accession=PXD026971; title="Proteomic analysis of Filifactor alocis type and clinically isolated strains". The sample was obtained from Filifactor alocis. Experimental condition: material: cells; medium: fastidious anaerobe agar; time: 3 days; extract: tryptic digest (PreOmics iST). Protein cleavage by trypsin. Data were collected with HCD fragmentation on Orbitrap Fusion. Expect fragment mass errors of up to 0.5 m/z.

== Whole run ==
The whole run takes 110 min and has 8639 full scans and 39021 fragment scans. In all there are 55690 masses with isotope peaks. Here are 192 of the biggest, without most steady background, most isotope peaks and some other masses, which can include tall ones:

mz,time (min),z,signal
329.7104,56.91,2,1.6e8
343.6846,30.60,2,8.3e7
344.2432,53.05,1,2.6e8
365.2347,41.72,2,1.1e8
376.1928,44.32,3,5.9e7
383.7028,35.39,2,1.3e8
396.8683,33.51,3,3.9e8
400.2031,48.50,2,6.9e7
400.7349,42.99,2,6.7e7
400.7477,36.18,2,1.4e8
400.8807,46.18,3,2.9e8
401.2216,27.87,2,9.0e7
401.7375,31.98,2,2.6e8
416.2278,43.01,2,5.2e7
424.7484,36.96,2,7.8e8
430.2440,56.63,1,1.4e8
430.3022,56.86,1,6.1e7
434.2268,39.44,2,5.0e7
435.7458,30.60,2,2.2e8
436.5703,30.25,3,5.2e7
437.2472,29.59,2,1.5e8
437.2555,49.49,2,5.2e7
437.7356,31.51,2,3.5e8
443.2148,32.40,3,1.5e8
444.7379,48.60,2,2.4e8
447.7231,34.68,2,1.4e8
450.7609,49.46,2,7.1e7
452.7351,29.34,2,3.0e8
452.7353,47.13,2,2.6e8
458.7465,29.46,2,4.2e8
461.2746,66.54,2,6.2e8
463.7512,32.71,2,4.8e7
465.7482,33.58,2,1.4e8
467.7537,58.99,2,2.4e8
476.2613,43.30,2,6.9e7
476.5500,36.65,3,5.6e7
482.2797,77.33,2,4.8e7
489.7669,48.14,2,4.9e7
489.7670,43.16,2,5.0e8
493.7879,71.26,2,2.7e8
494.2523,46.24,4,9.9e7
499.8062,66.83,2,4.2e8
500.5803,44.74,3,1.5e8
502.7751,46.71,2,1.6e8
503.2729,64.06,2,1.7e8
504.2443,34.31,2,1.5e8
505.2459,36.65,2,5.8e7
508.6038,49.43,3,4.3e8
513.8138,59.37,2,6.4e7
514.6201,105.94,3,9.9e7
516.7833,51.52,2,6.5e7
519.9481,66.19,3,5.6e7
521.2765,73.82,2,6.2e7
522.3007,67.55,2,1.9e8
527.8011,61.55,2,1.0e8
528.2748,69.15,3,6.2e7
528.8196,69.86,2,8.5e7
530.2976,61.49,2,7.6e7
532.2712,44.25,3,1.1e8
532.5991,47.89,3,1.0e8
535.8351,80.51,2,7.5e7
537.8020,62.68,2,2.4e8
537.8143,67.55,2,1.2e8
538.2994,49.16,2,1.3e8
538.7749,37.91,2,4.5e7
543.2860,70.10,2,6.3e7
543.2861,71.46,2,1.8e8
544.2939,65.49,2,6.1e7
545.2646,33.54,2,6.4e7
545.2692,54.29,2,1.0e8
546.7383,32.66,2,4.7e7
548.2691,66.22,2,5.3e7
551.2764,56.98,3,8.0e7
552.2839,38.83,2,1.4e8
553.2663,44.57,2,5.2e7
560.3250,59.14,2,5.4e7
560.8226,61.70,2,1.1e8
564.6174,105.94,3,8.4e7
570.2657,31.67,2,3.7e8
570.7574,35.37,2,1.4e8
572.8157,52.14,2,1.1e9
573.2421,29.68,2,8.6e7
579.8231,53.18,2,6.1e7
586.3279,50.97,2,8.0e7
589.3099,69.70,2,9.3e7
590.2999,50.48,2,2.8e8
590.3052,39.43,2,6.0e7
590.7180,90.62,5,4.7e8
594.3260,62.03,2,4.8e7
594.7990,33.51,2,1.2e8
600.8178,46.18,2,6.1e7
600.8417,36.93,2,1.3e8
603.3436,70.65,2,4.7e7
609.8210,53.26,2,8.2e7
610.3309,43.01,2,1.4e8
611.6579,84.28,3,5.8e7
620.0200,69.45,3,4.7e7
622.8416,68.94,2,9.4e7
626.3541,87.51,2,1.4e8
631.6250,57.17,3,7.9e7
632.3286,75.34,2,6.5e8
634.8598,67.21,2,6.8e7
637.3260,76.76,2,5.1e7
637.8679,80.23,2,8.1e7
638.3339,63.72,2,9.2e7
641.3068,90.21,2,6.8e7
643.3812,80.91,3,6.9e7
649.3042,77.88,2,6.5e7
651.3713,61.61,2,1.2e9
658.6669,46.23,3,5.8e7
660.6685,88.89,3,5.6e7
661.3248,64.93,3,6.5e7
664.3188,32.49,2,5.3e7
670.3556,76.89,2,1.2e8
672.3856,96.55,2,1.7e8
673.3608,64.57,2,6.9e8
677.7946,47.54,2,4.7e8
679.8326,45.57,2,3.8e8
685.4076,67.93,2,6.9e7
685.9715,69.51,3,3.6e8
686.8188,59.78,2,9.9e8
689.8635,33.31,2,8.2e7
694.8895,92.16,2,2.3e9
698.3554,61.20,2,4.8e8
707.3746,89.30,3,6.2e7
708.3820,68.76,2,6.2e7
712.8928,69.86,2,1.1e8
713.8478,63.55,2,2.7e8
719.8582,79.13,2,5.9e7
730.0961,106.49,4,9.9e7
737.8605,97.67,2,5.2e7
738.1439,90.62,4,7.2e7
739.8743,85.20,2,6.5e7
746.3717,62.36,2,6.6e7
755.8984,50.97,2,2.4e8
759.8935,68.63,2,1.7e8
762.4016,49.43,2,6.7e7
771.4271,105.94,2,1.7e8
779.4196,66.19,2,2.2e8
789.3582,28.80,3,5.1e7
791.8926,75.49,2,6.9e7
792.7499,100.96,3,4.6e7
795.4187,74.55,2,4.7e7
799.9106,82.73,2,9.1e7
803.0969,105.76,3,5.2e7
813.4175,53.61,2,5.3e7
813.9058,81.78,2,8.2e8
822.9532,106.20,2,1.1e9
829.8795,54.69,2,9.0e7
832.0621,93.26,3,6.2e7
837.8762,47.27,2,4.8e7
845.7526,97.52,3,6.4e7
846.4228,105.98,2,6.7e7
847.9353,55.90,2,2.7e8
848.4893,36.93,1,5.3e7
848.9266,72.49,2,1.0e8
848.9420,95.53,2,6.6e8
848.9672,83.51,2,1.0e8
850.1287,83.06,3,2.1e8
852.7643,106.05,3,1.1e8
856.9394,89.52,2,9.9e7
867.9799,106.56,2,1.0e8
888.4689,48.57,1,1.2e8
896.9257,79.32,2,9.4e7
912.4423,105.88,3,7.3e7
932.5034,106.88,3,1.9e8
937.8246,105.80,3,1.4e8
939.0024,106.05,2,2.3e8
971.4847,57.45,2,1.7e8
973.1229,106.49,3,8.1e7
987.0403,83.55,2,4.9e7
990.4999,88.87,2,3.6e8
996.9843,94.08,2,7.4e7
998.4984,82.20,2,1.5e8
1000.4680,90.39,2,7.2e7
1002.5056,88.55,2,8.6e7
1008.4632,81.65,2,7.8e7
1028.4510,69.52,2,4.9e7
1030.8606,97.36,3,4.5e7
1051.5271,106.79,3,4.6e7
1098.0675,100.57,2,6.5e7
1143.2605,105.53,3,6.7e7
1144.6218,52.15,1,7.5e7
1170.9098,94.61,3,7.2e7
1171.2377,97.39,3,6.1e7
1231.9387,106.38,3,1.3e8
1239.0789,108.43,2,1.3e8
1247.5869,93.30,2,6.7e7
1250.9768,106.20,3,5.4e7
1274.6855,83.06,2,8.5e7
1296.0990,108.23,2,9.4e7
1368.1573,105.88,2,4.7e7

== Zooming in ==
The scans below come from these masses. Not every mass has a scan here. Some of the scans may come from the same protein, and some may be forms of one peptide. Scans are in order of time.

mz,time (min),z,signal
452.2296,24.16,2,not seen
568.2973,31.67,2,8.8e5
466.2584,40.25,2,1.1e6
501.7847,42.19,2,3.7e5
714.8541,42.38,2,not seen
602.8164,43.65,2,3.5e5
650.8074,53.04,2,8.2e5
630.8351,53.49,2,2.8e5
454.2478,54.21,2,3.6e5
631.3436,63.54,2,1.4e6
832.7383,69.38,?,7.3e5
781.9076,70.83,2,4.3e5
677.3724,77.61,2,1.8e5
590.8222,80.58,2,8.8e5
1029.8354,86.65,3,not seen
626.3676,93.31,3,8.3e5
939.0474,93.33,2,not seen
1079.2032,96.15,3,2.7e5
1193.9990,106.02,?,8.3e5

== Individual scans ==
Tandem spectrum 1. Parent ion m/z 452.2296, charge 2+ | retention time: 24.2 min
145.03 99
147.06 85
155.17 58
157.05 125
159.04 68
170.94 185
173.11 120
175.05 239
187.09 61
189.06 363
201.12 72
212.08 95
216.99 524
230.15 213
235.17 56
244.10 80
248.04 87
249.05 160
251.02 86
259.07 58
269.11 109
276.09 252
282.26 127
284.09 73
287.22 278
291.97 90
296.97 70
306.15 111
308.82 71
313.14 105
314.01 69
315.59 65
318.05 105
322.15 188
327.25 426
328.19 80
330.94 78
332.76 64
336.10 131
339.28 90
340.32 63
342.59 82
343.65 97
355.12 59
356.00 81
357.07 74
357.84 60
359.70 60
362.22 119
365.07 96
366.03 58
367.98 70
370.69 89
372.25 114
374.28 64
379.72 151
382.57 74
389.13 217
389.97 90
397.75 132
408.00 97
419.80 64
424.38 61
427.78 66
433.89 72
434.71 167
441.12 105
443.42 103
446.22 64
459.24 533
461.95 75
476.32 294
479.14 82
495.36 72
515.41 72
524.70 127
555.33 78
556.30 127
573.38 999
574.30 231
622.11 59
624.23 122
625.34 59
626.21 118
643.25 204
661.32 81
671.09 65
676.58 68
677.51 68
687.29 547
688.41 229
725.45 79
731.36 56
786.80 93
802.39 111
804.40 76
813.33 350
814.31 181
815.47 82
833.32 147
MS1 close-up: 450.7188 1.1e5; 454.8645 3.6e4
Possible peptides:
- TDNPSLTR	confident, 99%
From: ATP-dependent Clp protease ATP-binding subunit ClpX (clpX, D6GU58)
Fragment annotation: 573.38 = y5, 687.29 = y6, 216.99 = b2, 189.06 = a2, 476.32 = y4, 287.22 = y5(2+), 276.09 = y2, 175.05 = y1, 574.30 = y5 M+1, 688.41 = y6 M+1, 389.13 = y3, 157.05 = y1-H2O, 802.39 = y7, 313.14 = b3-H2O, 443.42 = precursor-H2O(2+), 555.33 = y5-H2O, 259.07 = y2-NH3

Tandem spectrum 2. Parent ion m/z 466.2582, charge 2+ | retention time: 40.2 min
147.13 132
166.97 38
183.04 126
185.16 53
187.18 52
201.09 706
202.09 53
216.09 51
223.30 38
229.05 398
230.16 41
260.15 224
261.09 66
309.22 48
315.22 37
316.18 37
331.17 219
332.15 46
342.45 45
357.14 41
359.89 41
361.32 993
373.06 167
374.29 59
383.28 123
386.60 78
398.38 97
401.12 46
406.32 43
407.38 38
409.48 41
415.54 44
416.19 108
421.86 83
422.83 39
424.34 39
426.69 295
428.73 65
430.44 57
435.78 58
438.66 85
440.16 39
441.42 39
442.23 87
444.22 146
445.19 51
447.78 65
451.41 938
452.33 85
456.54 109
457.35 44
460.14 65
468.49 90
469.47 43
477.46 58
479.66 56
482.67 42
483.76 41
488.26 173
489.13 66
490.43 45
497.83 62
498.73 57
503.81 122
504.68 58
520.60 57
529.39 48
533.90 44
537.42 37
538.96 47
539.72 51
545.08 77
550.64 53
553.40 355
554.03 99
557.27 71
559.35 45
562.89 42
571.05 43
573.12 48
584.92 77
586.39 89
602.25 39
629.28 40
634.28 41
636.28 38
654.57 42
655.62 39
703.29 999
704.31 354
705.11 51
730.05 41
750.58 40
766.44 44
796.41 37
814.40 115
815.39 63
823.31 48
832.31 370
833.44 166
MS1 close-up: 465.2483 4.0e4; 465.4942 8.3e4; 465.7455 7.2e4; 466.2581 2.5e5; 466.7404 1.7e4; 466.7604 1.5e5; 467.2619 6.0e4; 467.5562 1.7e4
Possible peptides:
- VESQDLLK	probable, 95%
From: ATP-dependent Clp protease ATP-binding subunit ClpX (clpX, D6GU58)
Fragment annotation: 703.29 = y6, 201.09 = a2, 229.05 = b2, 832.31 = y7, 704.31 = y6 M+1, 260.15 = y2, 488.26 = y4, 373.06 = y3, 833.44 = y7 M+1, 444.22 = b4, 147.13 = y1, 814.40 = y7-H2O, 489.13 = y4 M+1, 445.19 = b4 M+1, 316.18 = b3

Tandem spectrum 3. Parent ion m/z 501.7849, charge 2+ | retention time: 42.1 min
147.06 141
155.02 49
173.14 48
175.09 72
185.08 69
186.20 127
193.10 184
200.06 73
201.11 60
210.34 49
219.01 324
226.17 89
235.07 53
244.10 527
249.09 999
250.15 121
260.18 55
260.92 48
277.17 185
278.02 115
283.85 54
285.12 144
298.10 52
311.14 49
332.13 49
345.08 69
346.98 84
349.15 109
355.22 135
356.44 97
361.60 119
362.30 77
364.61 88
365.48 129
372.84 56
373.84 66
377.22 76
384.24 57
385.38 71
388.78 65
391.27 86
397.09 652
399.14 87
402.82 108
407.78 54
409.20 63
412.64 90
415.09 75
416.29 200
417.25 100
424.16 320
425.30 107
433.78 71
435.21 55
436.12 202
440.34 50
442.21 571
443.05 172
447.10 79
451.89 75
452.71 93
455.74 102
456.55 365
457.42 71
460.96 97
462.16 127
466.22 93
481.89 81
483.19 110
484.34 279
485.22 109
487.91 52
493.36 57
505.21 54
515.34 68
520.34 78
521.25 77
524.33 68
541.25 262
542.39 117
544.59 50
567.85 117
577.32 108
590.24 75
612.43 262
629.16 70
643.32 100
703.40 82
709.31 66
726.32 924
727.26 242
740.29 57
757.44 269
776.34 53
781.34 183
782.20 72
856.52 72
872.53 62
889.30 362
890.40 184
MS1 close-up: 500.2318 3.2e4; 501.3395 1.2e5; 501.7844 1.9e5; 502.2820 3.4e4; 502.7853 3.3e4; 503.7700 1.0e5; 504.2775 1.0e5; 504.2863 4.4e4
Possible peptides:
- IYNAVPTPK	confident, 99%
From: ATP-dependent Clp protease ATP-binding subunit ClpX (clpX, D6GU58)
Fragment annotation: 249.09 = a2, 726.32 = y7, 442.21 = y4, 244.10 = y2, 889.30 = y8, 612.43 = y6, 541.25 = y5, 727.26 = y7 M+1, 277.17 = b2, 890.40 = y8 M+1, 443.05 = y4 M+1, 147.06 = y1, 462.16 = b4, 542.39 = y5 M+1, 226.17 = y2-H2O, 391.27 = b3, 856.52 = b8, 345.08 = y3, 524.33 = y5-NH3, 709.31 = y7-NH3

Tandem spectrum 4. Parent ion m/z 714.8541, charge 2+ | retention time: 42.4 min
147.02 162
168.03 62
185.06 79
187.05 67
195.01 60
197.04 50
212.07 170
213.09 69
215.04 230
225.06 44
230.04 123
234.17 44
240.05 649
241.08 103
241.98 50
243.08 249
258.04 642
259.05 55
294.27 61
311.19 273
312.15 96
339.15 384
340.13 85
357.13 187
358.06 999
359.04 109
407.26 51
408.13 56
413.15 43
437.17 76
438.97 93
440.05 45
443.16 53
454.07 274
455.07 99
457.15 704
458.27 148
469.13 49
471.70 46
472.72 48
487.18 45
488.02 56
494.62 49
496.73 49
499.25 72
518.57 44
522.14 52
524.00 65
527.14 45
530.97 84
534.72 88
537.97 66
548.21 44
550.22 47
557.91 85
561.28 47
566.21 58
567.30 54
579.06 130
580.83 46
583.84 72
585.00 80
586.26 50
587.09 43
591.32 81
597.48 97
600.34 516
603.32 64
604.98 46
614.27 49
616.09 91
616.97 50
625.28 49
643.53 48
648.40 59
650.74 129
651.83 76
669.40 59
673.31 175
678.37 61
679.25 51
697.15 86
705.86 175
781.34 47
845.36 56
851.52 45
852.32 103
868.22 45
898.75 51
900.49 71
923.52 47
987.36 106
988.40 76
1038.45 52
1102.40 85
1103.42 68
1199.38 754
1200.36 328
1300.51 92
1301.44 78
Possible peptides:
- KTPDSNISFYEK	confident, 99%
From: ATP-dependent Clp protease ATP-binding subunit ClpX (clpX, D6GU58)
Fragment annotation: 1199.38 = y10, 258.04 = y2-H2O, 600.34 = y10(2+), 1200.36 = y10 M+1, 673.31 = y5, 705.86 = precursor-H2O(2+), 212.07 = b2-H2O, 147.02 = y1, 650.74 = y11(2+), 230.04 = b2, 987.36 = y8, 1300.51 = y11, 1102.40 = y9, 591.32 = y10-H2O(2+), 1301.44 = y11 M+1, 988.40 = y8 M+1, 900.49 = y7, 1103.42 = y9 M+1, 586.26 = y4, 625.28 = b6-H2O

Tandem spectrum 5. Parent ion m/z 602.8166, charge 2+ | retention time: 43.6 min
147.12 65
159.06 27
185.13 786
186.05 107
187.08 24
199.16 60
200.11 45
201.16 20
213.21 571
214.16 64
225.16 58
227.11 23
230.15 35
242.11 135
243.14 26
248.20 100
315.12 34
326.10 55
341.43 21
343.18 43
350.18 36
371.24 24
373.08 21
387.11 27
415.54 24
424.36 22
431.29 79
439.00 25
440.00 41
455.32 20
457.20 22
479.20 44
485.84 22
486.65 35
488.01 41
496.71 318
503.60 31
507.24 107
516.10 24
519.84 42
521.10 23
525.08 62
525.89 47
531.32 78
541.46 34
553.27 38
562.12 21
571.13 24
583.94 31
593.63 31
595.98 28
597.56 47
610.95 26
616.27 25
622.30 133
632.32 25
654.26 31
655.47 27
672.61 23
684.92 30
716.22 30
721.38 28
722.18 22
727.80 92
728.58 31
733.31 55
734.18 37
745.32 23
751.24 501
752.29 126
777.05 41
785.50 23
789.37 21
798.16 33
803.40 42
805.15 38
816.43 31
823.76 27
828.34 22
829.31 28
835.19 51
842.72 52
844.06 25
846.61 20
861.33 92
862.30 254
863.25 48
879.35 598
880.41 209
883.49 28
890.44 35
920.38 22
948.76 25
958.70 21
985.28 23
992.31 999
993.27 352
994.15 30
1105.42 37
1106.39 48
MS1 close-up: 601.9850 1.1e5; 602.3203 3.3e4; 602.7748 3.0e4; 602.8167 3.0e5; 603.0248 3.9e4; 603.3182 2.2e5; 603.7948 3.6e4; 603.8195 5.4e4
Possible peptides:
- VIIQEDC(cam)VTK	confident, 99%
From: ATP-dependent Clp protease ATP-binding subunit ClpX (clpX, D6GU58)
Fragment annotation: 992.31 = y8, 185.13 = a2, 879.35 = y7, 213.21 = b2, 751.24 = y6, 993.27 = y8 M+1, 496.71 = y8(2+), 862.30 = y7-NH3, 880.41 = y7 M+1, 622.30 = y5, 752.29 = y6 M+1, 507.24 = y4, 248.20 = y2, 861.33 = y7-H2O, 147.12 = y1, 326.10 = b3, 733.31 = y6-H2O, 863.25 = y7-NH3 M+1, 230.15 = y2-H2O

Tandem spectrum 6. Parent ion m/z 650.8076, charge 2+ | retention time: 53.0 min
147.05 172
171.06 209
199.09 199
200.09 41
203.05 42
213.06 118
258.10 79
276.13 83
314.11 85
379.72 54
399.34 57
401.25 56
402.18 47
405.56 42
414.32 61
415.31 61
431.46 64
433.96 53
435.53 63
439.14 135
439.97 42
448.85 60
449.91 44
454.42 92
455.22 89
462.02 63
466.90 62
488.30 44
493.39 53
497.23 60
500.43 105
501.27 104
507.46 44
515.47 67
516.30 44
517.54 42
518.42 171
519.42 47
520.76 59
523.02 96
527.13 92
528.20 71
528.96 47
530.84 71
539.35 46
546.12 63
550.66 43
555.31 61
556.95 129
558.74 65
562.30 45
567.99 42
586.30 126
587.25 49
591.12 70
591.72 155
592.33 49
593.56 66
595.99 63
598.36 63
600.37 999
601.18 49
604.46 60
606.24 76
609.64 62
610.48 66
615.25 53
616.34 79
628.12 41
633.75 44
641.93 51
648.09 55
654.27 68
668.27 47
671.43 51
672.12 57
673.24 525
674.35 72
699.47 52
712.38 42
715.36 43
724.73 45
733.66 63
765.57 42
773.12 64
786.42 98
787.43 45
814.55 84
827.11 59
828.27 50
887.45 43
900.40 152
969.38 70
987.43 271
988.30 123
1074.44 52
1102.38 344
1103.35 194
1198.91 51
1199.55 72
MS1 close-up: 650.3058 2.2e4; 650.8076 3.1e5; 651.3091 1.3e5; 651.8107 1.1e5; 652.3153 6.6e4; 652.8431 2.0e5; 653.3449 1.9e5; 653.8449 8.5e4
Relative to scan 4, the neutral mass is about 128.09 Da lighter. Shared peaks include scan 4's y1, y4, y5, y7, y8, y9, y10 and y10(2+).
Possible peptides:
- TPDSNISFYEK	confident, 99%
From: ATP-dependent Clp protease ATP-binding subunit ClpX (clpX, D6GU58)
Fragment annotation: 600.37 = y10(2+), 673.24 = y5, 1102.38 = y9, 987.43 = y8, 171.06 = a2, 199.09 = b2, 1103.35 = y9 M+1, 147.05 = y1, 900.40 = y7, 439.14 = y3, 586.30 = y4, 988.30 = y8 M+1, 786.42 = y6, 314.11 = b3, 276.13 = y2, 258.10 = y2-H2O, 1199.55 = y10, 674.35 = y5 M+1, 969.38 = y8-H2O, 497.23 = b5-H2O, 401.25 = b4, 587.25 = y4 M+1, 787.43 = y6 M+1, 715.36 = b7, 439.97 = y3 M+1

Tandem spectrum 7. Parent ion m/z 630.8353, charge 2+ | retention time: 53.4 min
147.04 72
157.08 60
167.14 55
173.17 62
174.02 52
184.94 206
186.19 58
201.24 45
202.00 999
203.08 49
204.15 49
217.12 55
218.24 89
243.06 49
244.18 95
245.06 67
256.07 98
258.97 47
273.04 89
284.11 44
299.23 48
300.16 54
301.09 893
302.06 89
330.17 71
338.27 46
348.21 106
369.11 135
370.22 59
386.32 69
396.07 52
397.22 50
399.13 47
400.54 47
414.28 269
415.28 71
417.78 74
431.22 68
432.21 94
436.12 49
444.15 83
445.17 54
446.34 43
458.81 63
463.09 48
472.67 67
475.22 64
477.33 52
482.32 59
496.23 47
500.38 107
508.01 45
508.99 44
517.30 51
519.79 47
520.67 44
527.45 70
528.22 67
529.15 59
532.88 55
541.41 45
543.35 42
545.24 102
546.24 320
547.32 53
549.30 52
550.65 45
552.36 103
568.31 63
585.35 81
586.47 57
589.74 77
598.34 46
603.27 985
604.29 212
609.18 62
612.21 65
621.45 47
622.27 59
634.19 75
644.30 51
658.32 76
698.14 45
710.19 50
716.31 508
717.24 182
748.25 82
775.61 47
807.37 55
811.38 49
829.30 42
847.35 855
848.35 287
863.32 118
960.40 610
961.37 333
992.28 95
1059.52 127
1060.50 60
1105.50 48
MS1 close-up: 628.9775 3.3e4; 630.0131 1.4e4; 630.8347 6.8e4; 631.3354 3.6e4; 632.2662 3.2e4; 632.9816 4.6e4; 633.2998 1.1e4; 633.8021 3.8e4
Possible peptides:
- SNVIMIGPTGSGK	confident, 99%
From: ATP-dependent Clp protease ATP-binding subunit ClpX (clpX, D6GU58)
Fragment annotation: 202.00 = b2, 603.27 = y7, 301.09 = b3, 847.35 = y9, 960.40 = y10, 716.31 = y8, 961.37 = y10 M+1, 546.24 = y6, 848.35 = y9 M+1, 414.28 = b4, 604.29 = y7 M+1, 184.94 = b2-NH3, 717.24 = y8 M+1, 1059.52 = y11, 348.21 = y4, 545.24 = b5, 432.21 = y5-NH3, 273.04 = a3 or y3-H2O, 658.32 = b6, 147.04 = y1, 330.17 = y4-H2O, 415.28 = b4 M+1, 431.22 = y5-H2O, 1060.50 = y11 M+1, 547.32 = y6 M+1, 517.30 = a5, 284.11 = b3-NH3

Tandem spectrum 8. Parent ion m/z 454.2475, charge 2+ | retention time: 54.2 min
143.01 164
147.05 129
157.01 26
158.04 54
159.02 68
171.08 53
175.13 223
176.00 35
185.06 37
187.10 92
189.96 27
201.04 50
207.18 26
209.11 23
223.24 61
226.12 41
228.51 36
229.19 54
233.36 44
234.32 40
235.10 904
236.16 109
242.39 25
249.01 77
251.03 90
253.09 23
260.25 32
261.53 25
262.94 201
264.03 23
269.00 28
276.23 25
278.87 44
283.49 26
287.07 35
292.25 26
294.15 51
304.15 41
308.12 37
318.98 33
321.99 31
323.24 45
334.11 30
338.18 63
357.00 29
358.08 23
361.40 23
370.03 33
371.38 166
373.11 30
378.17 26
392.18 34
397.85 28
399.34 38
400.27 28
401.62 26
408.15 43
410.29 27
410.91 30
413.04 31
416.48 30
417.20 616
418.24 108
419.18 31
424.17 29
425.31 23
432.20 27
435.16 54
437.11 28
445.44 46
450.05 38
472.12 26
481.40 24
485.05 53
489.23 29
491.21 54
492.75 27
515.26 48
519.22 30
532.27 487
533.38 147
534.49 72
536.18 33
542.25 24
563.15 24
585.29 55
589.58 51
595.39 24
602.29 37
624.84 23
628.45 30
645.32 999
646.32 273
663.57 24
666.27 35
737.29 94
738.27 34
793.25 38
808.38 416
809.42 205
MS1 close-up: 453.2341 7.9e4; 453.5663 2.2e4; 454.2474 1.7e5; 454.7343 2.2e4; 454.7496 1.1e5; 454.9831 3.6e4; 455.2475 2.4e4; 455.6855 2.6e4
Possible peptides:
- VYIDLER	confident, 99%
From: Cell division protein FtsL (HMPREF0389_00581, D6GSM3)
Fragment annotation: 645.32 = y5, 235.10 = a2, 417.20 = y3, 532.27 = y4, 808.38 = y6, 646.32 = y5 M+1, 175.13 = y1, 809.42 = y6 M+1, 262.94 = b2, 533.38 = y4 M+1, 418.24 = y3 M+1, 491.21 = b4, 158.04 = y1-NH3, 515.26 = y4-NH3, 304.15 = y2, 287.07 = y2-NH3

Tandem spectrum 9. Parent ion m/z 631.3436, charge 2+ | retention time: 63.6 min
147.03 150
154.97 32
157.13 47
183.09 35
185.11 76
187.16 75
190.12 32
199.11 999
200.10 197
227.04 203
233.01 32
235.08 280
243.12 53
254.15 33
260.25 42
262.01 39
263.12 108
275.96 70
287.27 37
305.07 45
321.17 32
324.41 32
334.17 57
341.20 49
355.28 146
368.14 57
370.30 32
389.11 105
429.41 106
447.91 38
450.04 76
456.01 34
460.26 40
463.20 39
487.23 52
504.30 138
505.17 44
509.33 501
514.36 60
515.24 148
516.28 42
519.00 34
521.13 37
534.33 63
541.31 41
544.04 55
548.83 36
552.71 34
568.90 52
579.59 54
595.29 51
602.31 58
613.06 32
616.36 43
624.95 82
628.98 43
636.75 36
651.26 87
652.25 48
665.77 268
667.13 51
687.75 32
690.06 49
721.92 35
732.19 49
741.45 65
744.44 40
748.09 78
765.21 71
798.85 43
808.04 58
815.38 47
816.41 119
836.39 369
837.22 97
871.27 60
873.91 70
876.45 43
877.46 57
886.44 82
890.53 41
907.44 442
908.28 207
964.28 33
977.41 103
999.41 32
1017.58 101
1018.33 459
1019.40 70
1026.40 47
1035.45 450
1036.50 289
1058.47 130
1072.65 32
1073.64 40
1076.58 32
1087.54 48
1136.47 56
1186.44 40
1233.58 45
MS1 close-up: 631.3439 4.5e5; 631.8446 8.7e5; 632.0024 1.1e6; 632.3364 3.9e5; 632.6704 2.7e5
Possible peptides:
- LIQAANFDIEK	confident, 99%
From: ATP-dependent Clp protease ATP-binding subunit ClpX (clpX, D6GU58)
Fragment annotation: 199.11 = a2, 509.33 = y9-H2O(2+), 1035.45 = y9, 907.44 = y8, 836.39 = y7, 1036.50 = y9 M+1, 908.28 = y8 M+1, 227.04 = b2, 147.03 = y1, 355.28 = b3, 504.30 = y4, 389.11 = y3, 837.22 = y7 M+1, 651.26 = y5, 487.23 = y4-NH3, 652.25 = y5 M+1, 1087.54 = a10, 505.17 = y4 M+1

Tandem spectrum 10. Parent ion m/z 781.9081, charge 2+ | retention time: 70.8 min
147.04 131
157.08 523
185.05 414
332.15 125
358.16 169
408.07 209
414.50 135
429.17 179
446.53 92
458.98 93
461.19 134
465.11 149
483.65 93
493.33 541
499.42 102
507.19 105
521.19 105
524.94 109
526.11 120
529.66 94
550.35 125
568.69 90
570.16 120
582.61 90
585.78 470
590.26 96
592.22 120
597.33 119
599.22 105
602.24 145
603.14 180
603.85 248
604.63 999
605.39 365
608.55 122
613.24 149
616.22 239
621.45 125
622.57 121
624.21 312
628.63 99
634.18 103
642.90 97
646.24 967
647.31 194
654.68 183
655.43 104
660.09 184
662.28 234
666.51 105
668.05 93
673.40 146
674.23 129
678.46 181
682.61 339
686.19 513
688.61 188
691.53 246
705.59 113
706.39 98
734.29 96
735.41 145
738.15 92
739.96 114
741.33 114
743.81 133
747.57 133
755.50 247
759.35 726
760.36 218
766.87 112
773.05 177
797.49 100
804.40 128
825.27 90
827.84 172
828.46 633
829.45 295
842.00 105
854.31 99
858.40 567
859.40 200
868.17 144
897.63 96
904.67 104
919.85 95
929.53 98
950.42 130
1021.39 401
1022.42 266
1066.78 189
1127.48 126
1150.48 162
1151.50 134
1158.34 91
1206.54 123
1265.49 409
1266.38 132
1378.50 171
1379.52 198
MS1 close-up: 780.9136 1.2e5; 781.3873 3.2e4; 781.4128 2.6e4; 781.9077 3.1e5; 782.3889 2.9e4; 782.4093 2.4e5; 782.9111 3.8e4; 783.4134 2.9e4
Possible peptides:
- AILDEYVIGQENAK	confident, 99%
From: ATP-dependent Clp protease ATP-binding subunit ClpX (clpX, D6GU58)
Fragment annotation: 646.24 = y6, 759.35 = y7, 858.40 = y8, 157.08 = a2, 185.05 = b2, 1265.49 = y11, 1021.39 = y9, 1022.42 = y9 M+1, 760.36 = y7 M+1, 859.40 = y8 M+1, 647.31 = y6 M+1, 773.05 = precursor-H2O(2+), 1378.50 = y12, 1150.48 = y10, 461.19 = y4, 1151.50 = y10 M+1, 1266.38 = y11 M+1, 147.04 = y1, 804.40 = b7, 332.15 = y3, 741.33 = y7-H2O

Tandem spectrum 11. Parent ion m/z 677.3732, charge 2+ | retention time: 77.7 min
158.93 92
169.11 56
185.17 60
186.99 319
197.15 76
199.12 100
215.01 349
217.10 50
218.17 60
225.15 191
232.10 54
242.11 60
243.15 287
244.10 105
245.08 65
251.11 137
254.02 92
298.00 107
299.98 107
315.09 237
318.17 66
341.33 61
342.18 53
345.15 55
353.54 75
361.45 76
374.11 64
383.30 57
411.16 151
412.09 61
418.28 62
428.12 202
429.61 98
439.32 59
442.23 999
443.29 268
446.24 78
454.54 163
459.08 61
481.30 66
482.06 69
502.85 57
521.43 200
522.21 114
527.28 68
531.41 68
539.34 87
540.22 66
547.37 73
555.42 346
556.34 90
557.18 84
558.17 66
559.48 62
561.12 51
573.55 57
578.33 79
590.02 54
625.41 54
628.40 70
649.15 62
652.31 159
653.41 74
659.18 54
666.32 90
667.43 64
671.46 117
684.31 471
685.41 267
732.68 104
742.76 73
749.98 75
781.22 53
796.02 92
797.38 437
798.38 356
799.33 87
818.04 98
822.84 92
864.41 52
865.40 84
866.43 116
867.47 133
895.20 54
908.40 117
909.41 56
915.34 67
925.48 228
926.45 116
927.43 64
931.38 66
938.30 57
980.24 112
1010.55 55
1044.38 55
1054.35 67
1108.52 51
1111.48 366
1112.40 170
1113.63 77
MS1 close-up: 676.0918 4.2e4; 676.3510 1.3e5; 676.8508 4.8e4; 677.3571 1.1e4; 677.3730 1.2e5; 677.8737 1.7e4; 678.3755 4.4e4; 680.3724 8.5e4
Possible peptides:
- ELGEQLEIPLGR	confident, 99%
From: Probable cell division protein WhiA (whiA, D6GT26)
Fragment annotation: 442.23 = y4, 684.31 = y6, 797.38 = y7, 1111.48 = y10, 215.01 = a2, 555.42 = y5, 243.15 = b2, 443.29 = y4 M+1, 685.41 = y6 M+1, 925.48 = y8, 225.15 = b2-H2O, 1112.40 = y10 M+1, 652.31 = b6-H2O, 411.16 = b4-H2O, 908.40 = y8-NH3, 926.45 = y8 M+1, 299.98 = b3, 666.32 = y6-H2O, 556.34 = y5 M+1, 539.34 = b5-H2O, 653.41 = b6-H2O M+1, 909.41 = y8-NH3 M+1, 345.15 = y3, 232.10 = y2, 781.22 = b7-H2O

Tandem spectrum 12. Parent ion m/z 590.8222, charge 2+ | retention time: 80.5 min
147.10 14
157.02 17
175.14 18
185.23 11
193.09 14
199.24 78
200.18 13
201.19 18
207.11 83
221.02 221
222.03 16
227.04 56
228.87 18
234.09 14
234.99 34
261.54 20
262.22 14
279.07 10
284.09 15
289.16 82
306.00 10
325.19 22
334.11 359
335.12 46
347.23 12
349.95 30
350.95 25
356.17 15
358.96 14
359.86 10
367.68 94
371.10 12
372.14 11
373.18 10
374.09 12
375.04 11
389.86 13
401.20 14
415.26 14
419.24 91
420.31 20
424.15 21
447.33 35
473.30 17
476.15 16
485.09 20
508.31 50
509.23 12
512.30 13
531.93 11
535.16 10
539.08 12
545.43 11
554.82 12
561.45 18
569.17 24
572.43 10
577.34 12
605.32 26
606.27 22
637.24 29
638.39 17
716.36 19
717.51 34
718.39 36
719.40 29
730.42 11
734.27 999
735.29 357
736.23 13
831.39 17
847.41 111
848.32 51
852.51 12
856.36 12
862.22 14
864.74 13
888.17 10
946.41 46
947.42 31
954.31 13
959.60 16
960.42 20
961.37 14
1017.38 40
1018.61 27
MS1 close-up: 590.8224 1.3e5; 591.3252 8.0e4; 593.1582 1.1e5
Possible peptides:
- YGLIPEFVSR	confident, 99%
From: ATP-dependent Clp protease ATP-binding subunit ClpX (clpX, D6GU58)
Fragment annotation: 734.27 = y6, 334.11 = b3, 735.29 = y6 M+1, 221.02 = b2, 847.41 = y7, 367.68 = y6(2+), 419.24 = a4, 848.32 = y7 M+1, 508.31 = y4, 1017.38 = y9, 447.33 = b4, 637.24 = y5, 424.15 = y7(2+), 509.23 = y4 M+1

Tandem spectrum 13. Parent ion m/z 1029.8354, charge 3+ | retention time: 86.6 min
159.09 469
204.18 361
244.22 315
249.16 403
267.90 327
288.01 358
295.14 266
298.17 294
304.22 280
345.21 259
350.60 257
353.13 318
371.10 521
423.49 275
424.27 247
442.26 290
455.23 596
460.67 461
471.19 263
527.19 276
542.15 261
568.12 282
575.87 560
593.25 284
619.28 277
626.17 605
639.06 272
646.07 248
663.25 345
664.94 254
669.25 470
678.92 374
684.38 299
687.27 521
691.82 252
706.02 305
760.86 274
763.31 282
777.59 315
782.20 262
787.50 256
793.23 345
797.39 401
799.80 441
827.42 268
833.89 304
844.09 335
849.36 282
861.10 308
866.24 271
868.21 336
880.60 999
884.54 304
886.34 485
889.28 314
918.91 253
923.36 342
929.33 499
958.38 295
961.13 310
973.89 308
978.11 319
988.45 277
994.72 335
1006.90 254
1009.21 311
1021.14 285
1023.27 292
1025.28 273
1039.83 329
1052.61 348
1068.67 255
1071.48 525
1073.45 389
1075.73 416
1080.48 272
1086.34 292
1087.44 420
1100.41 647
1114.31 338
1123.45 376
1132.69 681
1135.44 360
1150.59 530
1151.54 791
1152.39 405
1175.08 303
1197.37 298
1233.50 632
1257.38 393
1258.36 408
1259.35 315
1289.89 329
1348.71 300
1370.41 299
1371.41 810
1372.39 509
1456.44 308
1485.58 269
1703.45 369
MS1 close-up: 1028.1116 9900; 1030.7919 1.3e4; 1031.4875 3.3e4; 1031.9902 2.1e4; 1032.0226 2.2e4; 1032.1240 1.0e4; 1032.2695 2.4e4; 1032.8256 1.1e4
Possible peptides: unidentified

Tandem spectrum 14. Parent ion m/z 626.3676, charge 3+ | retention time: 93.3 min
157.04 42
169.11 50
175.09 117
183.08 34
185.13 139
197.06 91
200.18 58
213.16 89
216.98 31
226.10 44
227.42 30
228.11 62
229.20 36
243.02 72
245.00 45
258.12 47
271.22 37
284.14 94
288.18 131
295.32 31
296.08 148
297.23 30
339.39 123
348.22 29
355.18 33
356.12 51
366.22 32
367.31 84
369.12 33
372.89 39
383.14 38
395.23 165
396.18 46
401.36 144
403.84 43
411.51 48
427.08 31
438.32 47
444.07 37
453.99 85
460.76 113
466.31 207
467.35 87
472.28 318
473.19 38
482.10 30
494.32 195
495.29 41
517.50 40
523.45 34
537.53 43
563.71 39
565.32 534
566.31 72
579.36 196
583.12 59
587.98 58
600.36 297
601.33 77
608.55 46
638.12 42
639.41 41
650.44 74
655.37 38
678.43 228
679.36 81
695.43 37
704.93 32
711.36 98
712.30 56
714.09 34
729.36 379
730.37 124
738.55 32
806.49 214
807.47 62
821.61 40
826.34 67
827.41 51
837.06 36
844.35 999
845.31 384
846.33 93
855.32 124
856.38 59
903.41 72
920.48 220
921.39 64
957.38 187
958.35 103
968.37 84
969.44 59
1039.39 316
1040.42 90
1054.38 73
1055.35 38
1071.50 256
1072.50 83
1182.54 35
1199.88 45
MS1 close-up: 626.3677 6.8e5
Possible peptides:
- VPVVVALQNLDEQALIR	confident, 99%
From: ATP-dependent Clp protease ATP-binding subunit ClpX (clpX, D6GU58)
Fragment annotation: 844.35 = y7, 565.32 = b6, 845.31 = y7 M+1, 729.36 = y6, 472.28 = y4, 600.36 = y5, 1071.50 = y9, 678.43 = b7, 920.48 = b9, 806.49 = b8, 466.31 = a5, 494.32 = b5, 957.38 = y8, 395.23 = b4, 296.08 = b3, 401.36 = y3, 288.18 = y2, 730.37 = y6 M+1, 175.09 = y1, 460.76 = b9(2+), 958.35 = y8 M+1, 711.36 = y6-H2O, 197.06 = b2, 1072.50 = y9 M+1, 679.36 = b7 M+1, 601.33 = y5 M+1, 566.31 = b6 M+1, 921.39 = b9 M+1, 807.47 = b8 M+1, 712.30 = y6-H2O M+1, 169.11 = a2, 396.18 = b4 M+1, 157.04 = y1-H2O, 495.29 = b5 M+1, 639.41 = b12(2+), 473.19 = y4 M+1

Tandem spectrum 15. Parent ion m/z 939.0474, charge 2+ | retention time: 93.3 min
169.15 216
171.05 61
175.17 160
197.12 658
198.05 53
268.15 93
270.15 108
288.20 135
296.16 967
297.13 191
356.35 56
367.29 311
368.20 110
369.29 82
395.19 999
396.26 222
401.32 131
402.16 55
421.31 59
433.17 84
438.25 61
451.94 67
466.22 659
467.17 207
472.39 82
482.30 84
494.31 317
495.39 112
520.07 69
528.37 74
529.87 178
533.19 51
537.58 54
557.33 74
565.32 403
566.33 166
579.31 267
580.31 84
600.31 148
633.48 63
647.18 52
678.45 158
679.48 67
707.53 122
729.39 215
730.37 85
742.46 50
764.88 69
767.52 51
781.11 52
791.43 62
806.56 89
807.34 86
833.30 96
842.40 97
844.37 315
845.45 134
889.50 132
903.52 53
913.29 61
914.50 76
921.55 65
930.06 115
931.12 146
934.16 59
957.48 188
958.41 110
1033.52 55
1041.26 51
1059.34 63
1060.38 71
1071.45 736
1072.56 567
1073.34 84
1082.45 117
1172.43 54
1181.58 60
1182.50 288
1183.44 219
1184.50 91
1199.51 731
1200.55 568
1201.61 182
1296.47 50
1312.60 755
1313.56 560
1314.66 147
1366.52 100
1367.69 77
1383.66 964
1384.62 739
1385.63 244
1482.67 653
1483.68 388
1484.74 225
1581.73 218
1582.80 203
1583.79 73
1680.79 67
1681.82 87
Same neutral mass as scan 14, at another charge and at about the same time. Shared peaks include that scan's y2, y3, y4, y5, y6, y7, y8 and y9.
Possible peptides:
- VPVVVALQNLDEQALIR	confident, 99%
From: ATP-dependent Clp protease ATP-binding subunit ClpX (clpX, D6GU58)
Fragment annotation: 395.19 = b4, 296.16 = b3, 1383.66 = y12, 1312.60 = y11, 1384.62 = y12 M+1, 1071.45 = y9, 1199.51 = y10, 466.22 = a5, 197.12 = b2, 1482.67 = y13, 1200.55 = y10 M+1, 1072.56 = y9 M+1, 1313.56 = y11 M+1, 565.32 = b6, 1483.68 = y13 M+1, 494.31 = b5, 844.37 = y7, 1182.50 = y10-NH3, 396.26 = b4 M+1, 1183.44 = y10-NH3 M+1, 1581.73 = y14, 169.15 = a2, 729.39 = y6, 1582.80 = y14 M+1, 957.48 = y8, 566.33 = b6 M+1, 175.17 = y1, 678.45 = b7, 600.31 = y5, 288.20 = y2, 845.45 = y7 M+1, 889.50 = y16(2+), 401.32 = y3, 930.06 = precursor-H2O(2+), 495.39 = b5 M+1, 958.41 = y8 M+1, 270.15 = y2-H2O, 268.15 = a3, 806.56 = b8, 1681.82 = y15 M+1, 730.37 = y6 M+1, 472.39 = y4, 679.48 = b7 M+1, 1680.79 = y15, 791.43 = y14(2+), 1181.58 = y10-H2O, 1033.52 = b10, 903.52 = b9-NH3

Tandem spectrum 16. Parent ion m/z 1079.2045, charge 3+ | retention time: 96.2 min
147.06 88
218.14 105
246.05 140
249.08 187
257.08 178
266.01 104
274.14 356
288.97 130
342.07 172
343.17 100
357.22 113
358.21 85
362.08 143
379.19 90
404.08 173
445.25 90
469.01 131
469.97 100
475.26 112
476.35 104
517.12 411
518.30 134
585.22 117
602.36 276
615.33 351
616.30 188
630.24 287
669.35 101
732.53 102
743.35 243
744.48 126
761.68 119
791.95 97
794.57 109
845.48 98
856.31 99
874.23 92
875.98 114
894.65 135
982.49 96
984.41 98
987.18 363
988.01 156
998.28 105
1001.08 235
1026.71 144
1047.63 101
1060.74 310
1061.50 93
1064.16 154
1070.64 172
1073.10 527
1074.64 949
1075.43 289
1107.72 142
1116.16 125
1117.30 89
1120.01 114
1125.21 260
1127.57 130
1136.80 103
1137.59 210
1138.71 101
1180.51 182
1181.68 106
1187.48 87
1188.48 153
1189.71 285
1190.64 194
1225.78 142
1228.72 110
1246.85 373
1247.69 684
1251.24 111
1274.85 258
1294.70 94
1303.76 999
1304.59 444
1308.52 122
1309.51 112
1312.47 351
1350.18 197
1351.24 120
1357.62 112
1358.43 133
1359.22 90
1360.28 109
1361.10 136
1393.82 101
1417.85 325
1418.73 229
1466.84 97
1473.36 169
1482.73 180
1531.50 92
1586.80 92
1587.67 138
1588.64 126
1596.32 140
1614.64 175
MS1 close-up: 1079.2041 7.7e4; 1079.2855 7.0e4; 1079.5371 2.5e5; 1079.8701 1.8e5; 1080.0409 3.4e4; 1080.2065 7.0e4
Possible peptides:
- LC(cam)QDIIDEEFGQTVTEETTGLLKPEEIK	confident, 99%
From: ATP-dependent Clp protease ATP-binding subunit ClpX (clpX, D6GU58)
Fragment annotation: 1303.76 = y23(2+), 1073.10 = precursor-H2O(3+), 517.12 = b4, 1246.85 = b22(2+) or y22(2+), 987.18 = y18(2+), 274.14 = b2, 615.33 = y5, 1417.85 = y25(2+), 1060.74 = y19(2+), 630.24 = b5, 1189.71 = y21(2+), 1125.21 = y20(2+), 743.35 = y6 or b6, 616.30 = y5 M+1, 1026.71 = y9, 246.05 = a2, 894.65 = y16(2+), 1127.57 = y10, 1357.62 = y12, 1228.72 = y11, 1360.28 = y24(2+), 794.57 = y14(2+), 147.06 = y1

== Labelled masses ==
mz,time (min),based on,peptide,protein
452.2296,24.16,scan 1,TDNPSLTR,clpX
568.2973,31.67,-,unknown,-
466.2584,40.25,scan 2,VESQDLLK,clpX
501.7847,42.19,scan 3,IYNAVPTPK,clpX
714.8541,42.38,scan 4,KTPDSNISFYEK,clpX
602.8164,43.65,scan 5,VIIQEDC(cam)VTK,clpX
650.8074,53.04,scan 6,TPDSNISFYEK,clpX
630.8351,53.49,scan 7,SNVIMIGPTGSGK,clpX
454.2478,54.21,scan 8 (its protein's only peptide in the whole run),VYIDLER,Cell division protein FtsL (D6GSM3) (rests on one peptide)
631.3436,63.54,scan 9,LIQAANFDIEK,clpX
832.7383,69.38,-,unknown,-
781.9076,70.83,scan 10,AILDEYVIGQENAK,clpX
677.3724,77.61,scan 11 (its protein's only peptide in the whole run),ELGEQLEIPLGR,whiA (rests on one peptide)
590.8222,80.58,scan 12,YGLIPEFVSR,clpX
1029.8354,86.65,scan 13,unknown,-
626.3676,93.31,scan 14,VPVVVALQNLDEQALIR,clpX
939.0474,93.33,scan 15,VPVVVALQNLDEQALIR,clpX
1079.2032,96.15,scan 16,LC(cam)QDIIDEEFGQTVTEETTGLLKPEEIK,clpX
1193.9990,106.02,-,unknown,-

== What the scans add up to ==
- Scans 1, 2, 3, 4, 5, 6, 7, 9, 10, 12, 14, 15 and 16: 12 peptides of ATP-dependent Clp protease ATP-binding subunit ClpX (clpX, D6GU58). These scans cover residues 40-81, 95-103, 113-125, 165-175, 193-200, 276-322 and 394-403 of its 424 residues.